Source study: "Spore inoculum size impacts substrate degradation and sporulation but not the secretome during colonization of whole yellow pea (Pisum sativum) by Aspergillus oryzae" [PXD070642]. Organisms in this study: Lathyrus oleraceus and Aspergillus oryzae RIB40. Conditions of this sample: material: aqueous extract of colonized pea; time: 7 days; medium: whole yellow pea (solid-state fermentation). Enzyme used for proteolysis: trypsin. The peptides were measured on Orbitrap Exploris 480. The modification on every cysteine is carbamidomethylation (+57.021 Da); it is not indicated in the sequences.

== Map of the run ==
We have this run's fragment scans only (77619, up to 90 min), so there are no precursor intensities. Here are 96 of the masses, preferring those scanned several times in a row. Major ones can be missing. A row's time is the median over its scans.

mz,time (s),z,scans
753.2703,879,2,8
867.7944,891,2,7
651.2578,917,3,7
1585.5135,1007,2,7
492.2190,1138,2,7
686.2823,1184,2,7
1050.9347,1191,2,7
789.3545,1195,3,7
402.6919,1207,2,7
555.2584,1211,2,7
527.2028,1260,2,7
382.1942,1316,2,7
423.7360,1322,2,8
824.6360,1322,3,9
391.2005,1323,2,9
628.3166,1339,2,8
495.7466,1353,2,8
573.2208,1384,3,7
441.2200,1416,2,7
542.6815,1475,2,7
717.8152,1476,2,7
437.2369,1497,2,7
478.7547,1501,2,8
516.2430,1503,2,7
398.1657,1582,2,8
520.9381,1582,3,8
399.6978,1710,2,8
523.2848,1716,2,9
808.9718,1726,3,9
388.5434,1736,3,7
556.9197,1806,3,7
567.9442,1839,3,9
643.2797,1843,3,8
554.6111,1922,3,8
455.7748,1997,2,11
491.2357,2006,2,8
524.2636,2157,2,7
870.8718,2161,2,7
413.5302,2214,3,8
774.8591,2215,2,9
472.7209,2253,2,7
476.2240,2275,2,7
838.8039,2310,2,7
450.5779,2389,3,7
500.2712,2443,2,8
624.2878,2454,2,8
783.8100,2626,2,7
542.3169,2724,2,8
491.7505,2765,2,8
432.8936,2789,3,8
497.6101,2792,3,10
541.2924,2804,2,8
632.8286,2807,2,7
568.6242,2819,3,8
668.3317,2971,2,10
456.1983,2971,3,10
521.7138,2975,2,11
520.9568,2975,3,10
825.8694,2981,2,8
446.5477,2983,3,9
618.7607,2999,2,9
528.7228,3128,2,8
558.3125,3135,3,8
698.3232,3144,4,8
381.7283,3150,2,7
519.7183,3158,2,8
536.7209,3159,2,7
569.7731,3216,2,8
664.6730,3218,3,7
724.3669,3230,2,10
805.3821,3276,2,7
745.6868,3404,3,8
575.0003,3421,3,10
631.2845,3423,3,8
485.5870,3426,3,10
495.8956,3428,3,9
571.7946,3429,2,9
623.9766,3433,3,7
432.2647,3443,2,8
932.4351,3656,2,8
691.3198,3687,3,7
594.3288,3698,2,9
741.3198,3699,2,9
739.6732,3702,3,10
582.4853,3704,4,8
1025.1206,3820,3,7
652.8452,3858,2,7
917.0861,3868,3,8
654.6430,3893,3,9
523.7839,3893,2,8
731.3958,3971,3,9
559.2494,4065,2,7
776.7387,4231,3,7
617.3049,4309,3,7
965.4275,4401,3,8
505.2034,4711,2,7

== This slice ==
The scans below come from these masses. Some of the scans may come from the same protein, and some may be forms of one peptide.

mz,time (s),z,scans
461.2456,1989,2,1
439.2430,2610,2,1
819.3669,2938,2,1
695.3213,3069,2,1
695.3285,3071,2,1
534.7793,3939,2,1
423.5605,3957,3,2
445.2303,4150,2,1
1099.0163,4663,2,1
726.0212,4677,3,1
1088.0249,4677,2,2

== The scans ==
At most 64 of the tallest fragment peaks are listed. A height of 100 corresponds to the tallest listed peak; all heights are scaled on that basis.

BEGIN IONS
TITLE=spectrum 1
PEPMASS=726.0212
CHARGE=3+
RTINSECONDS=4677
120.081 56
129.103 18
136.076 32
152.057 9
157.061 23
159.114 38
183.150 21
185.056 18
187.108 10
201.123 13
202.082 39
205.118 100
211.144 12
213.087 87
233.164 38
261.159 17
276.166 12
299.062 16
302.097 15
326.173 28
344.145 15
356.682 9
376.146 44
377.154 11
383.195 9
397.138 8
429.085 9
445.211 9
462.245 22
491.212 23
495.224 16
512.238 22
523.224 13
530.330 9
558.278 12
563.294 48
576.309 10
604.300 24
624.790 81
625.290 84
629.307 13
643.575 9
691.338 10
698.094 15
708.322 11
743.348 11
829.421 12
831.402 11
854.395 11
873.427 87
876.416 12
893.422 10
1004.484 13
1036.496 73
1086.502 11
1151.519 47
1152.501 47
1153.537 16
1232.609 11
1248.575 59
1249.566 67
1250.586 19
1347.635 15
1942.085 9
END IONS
Assignment: FIDDISANQVENPIDGEISV with an M+1 precursor
How sure: 0.90
Not ruled out: none in contention
Protein: DNA, SC010 (AO090010000182, Q2TXE1)
Annotation:
205.12 y2
120.08 imm. F
233.16 a2
604.30 b5
491.21 b4
261.16 b2
1004.48 b9
876.42 b8
829.42 y8
1086.50 b10-NH3
187.11 y2-H2O
691.34 b6

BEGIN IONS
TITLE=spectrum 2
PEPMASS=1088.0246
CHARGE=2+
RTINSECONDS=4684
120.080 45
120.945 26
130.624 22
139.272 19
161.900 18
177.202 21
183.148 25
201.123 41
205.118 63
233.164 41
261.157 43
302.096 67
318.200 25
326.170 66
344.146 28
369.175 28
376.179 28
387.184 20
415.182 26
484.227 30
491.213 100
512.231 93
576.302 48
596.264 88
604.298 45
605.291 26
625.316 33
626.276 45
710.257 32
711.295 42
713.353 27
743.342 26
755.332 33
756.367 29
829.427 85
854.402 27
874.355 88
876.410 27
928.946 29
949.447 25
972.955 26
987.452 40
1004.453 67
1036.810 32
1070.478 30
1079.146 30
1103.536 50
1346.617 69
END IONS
Assignment: FIDDISANQVENPIDGEISV
How sure: 0.99
Not ruled out: none in contention
Protein: DNA, SC010 (AO090010000182, Q2TXE1)
Annotation:
491.21 b4
512.23 internal-PIDGE
829.43 y8
1346.62 b12
302.10 internal-DGE
1004.45 b9
326.17 internal-PID
205.12 y2
1103.54 b10
576.30 a5
120.08 imm. F
604.30 b5
261.16 b2
233.16 a2
987.45 b9-NH3
625.32 internal-PIDGEI
344.15 internal-IDD
376.18 b3
876.41 b8
415.18 internal-IDGE
318.20 y3
387.18 internal-DISA

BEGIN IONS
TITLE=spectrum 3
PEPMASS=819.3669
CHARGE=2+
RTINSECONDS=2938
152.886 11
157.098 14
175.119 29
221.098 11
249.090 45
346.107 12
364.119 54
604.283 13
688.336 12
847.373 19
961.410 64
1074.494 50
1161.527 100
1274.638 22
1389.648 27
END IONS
Assignment: M[+15.9949]TDLSLNENQWDR
How sure: 0.99
Not ruled out: none in contention
Protein: DNA, SC010 (AO090010000182, Q2TXE1)
Annotation:
1161.53 y9
961.41 y7
364.12 b3
1074.49 y8
249.09 b2
175.12 y1
1389.65 y11
1274.64 y10
847.37 y6
604.28 y4
346.11 b3-H2O
221.10 a2

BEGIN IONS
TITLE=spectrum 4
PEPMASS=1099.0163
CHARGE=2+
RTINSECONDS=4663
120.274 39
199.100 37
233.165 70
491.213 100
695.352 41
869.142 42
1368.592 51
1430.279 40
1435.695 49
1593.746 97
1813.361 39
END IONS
Assignment: FIDDISANQVENPIDGEISV with a sodium ion in place of a proton (+21.982 Da); the site is not settled
How sure: 0.40
Not ruled out: none in contention
Protein: DNA, SC010 (AO090010000182, Q2TXE1), if the peptide is right
Annotation:
491.21 b4
1593.75 y15
233.17 a2
1368.59 b12
1435.70 y13

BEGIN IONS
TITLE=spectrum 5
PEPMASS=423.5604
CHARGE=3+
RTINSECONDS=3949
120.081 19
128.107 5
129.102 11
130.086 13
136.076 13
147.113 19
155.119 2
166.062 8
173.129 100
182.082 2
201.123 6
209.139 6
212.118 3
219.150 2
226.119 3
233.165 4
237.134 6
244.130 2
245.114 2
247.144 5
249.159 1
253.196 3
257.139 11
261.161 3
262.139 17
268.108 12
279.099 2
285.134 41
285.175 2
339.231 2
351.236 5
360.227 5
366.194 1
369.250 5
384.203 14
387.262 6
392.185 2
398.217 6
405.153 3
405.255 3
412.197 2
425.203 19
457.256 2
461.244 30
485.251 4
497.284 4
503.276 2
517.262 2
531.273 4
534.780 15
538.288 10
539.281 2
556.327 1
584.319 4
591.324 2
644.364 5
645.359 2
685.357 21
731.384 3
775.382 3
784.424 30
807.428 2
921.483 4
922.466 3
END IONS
Assignment: SLFHVFLYDK
How sure: 0.99
Not ruled out: none in contention
Protein: DNA, SC010 (AO090010000182, Q2TXE1)
Annotation:
173.13 a2
285.13 internal-FH
461.24 y7^2
784.42 y6
685.36 y5
147.11 y1
120.08 imm. F
425.20 y3
262.14 y2
534.78 y8^2
384.20 y6-NH3^2
130.09 y1-NH3
136.08 imm. Y
129.10 y1-H2O
257.14 internal-FH-CO
538.29 y4
237.13 internal-HV
201.12 b2
398.22 internal-LFH
209.14 internal-HV-CO
247.14 internal-VF
360.23 internal-VFL
921.48 y7
497.28 internal-LFHV
584.32 b5
233.17 internal-LF-CO
485.25 b4
531.27 internal-FHVF
261.16 internal-LF
731.38 b6
219.15 internal-VF-CO
244.13 y2-H2O
457.26 a4
591.32 y9^2
392.19 internal-LYD
279.10 internal-YD
245.11 y2-NH3
556.33 a5
366.19 b6^2

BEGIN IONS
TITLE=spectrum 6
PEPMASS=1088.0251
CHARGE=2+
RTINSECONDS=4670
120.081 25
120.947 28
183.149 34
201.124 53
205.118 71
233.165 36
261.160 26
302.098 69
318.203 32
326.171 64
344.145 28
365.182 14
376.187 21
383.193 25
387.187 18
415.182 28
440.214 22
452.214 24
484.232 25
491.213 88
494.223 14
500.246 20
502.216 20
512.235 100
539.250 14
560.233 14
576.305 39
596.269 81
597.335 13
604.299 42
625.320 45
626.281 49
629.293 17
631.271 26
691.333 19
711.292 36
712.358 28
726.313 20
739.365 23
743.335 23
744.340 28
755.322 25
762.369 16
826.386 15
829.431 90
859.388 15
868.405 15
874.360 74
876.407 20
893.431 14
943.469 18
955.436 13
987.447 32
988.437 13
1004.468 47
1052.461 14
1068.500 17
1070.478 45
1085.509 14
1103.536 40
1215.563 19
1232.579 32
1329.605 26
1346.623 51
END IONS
The same precursor as scan 2 and at about the same time. Recurring here: that scan's b5, b8, b9, b10, b12, y2, y3 and y8.
Assignment: FIDDISANQVENPIDGEISV
How sure: 0.99
Not ruled out: none in contention
Protein: DNA, SC010 (AO090010000182, Q2TXE1)
Annotation:
512.24 internal-PIDGE
829.43 y8
491.21 b4
205.12 y2
302.10 internal-DGE
326.17 internal-PID
1346.62 b12
1004.47 b9
625.32 internal-PIDGEI
604.30 b5
1103.54 b10
576.31 a5
233.17 a2
987.45 b9-NH3
318.20 y3
1232.58 b11
344.15 internal-IDD
415.18 internal-IDGE
1329.61 b12-NH3
261.16 b2
120.08 imm. F
383.19 internal-PIDG
440.21 internal-VENP
376.19 b3
876.41 b8
691.33 b6
1215.56 b11-NH3
387.19 internal-DISA
943.47 y9
762.37 b7
859.39 b8-NH3

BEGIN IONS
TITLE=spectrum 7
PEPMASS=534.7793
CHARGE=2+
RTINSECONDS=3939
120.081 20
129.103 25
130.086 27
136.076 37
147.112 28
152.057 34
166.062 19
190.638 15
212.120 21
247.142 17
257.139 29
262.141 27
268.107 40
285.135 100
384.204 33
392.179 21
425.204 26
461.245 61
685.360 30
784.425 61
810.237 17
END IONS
Relative to scan 5, the neutral mass is about 200.12 Da lighter. Recurring here: that scan's y1, y2, y3, y5, y6 and y7^2. Moved by the same mass: scan 5's b4 to 285.14 (b2 here), b5 to 384.20 (b3 here).
Assignment: FHVFLYDK
How sure: 0.99
Not ruled out: none in contention
Protein: DNA, SC010 (AO090010000182, Q2TXE1)
Annotation:
285.14 b2
461.25 y7^2
784.43 y6
136.08 imm. Y
384.20 b3
685.36 y5
257.14 a2
147.11 y1
130.09 y1-NH3
262.14 y2
425.20 y3
129.10 y1-H2O
120.08 imm. F
247.14 internal-VF

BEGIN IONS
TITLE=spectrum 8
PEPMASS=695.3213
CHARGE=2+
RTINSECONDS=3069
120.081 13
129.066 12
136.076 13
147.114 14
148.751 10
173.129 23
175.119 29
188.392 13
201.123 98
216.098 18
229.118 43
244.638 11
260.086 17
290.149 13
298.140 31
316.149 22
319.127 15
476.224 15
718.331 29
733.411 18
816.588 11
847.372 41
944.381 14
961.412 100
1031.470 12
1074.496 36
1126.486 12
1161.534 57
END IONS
Compared with scan 3, the neutral mass is about 248.09 Da lighter. The peaks in common include scan 3's y1, y6, y7, y8 and y9.
Assignment: DLSLNENQWDR
How sure: 0.99
Not ruled out: none in contention
Protein: DNA, SC010 (AO090010000182, Q2TXE1)
Annotation:
961.41 y7
201.12 a2
1161.53 y9
229.12 b2
847.37 y6
1074.50 y8
298.14 b3-H2O
175.12 y1
718.33 y5
316.15 b3
476.22 y3
944.38 y7-NH3
290.15 y2

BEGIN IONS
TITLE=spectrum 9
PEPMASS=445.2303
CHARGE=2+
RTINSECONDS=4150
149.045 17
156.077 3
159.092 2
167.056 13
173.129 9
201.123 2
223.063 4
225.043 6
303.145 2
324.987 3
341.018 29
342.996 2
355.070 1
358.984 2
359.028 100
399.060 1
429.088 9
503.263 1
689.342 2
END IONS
Assignment: TVWSLFH
How sure: 0.80
Not ruled out: none in contention
Protein: DNA, SC010 (AO090010000182, Q2TXE1), if the peptide is right
Annotation:
173.13 a2
156.08 y1
689.34 y5
303.15 y2
159.09 imm. W
201.12 b2
503.26 y4

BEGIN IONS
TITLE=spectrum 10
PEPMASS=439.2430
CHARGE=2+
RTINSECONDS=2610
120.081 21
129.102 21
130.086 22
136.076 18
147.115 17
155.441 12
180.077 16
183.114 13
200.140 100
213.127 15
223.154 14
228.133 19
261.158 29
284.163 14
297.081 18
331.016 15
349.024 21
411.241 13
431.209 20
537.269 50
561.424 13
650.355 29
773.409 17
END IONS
Assignment: NLIFENK
How sure: 0.95
Not ruled out: none in contention
Protein: DNA, SC010 (AO090010000182, Q2TXE1)
Annotation:
200.14 a2
537.27 y4
650.36 y5
261.16 y2
130.09 y1-NH3
120.08 imm. F
129.10 y1-H2O
228.13 b2
147.12 y1

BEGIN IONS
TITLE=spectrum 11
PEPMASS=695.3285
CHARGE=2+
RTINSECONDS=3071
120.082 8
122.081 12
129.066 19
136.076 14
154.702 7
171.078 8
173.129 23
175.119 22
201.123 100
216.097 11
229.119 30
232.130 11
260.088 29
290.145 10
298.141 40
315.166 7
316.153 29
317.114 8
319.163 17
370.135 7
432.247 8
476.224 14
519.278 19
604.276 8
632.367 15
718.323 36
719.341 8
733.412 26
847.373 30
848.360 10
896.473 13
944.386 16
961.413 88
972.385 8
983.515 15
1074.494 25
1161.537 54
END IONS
The same precursor as scan 8 and at about the same time. Shared peaks include that scan's y1, y2, y3, y5, y6, y7, y8 and y9.
Assignment: DLSLNENQWDR
How sure: 0.90
Not ruled out: none in contention
Protein: DNA, SC010 (AO090010000182, Q2TXE1)
Annotation:
201.12 a2
961.41 y7
1161.54 y9
298.14 b3-H2O
718.32 y5
847.37 y6
229.12 b2
316.15 b3
1074.49 y8
175.12 y1
944.39 y7-NH3
476.22 y3
290.15 y2
604.28 y4
315.17 internal-SLN

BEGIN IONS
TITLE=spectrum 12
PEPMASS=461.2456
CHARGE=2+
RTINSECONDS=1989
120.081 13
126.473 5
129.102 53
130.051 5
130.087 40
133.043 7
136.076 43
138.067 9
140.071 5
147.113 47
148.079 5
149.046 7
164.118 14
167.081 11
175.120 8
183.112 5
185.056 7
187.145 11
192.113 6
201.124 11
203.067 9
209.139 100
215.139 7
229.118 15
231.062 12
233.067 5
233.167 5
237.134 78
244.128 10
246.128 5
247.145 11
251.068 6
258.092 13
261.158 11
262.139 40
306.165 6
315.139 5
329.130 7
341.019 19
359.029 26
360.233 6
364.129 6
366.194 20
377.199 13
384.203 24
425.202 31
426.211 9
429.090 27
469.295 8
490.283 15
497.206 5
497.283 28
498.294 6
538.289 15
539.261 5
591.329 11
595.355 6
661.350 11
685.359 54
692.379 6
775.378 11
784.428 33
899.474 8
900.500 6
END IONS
Against scan 7, the neutral mass is about 147.07 Da lighter. Shared peaks include scan 7's y1, y2, y3, y5 and y6. Shifted by that mass: that scan's b3 to 237.13 (b2 here).
Assignment: HVFLYDK
How sure: 0.99
Not ruled out: none in contention
Protein: DNA, SC010 (AO090010000182, Q2TXE1)
Annotation:
209.14 a2
237.13 b2
685.36 y5
129.10 y1-H2O
147.11 y1
136.08 imm. Y
262.14 y2
130.09 y1-NH3
784.43 y6
425.20 y3
497.28 b4
384.20 b3
366.19 b3-H2O
538.29 y4
120.08 imm. F
261.16 internal-FL
775.38 b6
247.15 internal-VF
244.13 y2-H2O
469.30 a4
233.17 internal-FL-CO

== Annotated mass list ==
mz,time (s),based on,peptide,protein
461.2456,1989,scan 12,HVFLYDK,"DNA, SC010 (Q2TXE1)"
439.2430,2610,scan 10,NLIFENK,"DNA, SC010 (Q2TXE1)"
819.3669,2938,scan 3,M[+15.9949]TDLSLNENQWDR,"DNA, SC010 (Q2TXE1)"
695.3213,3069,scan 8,DLSLNENQWDR,"DNA, SC010 (Q2TXE1)"
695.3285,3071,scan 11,DLSLNENQWDR,"DNA, SC010 (Q2TXE1)"
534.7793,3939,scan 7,FHVFLYDK,"DNA, SC010 (Q2TXE1)"
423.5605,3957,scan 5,SLFHVFLYDK,"DNA, SC010 (Q2TXE1)"
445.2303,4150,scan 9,TVWSLFH (uncertain),"DNA, SC010 (Q2TXE1), if the peptide is right"
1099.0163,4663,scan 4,FIDDISANQVENPIDGEISV with a sodium ion in place of a proton (+21.982 Da); the site is not settled (only a guess),"DNA, SC010 (Q2TXE1), if the peptide is right"
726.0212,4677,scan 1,FIDDISANQVENPIDGEISV with an M+1 precursor,"DNA, SC010 (Q2TXE1)"
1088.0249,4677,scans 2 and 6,FIDDISANQVENPIDGEISV,"DNA, SC010 (Q2TXE1)"

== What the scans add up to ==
- Scans 1, 2, 3, 5, 6, 7, 8, 10, 11 and 12: 7 peptides of DNA, SC010 (AO090010000182, Q2TXE1). These scans cover residues 29-35, 45-54, 95-107 and 115-134 of its 134 residues. Scans 4 and 9 may belong here too.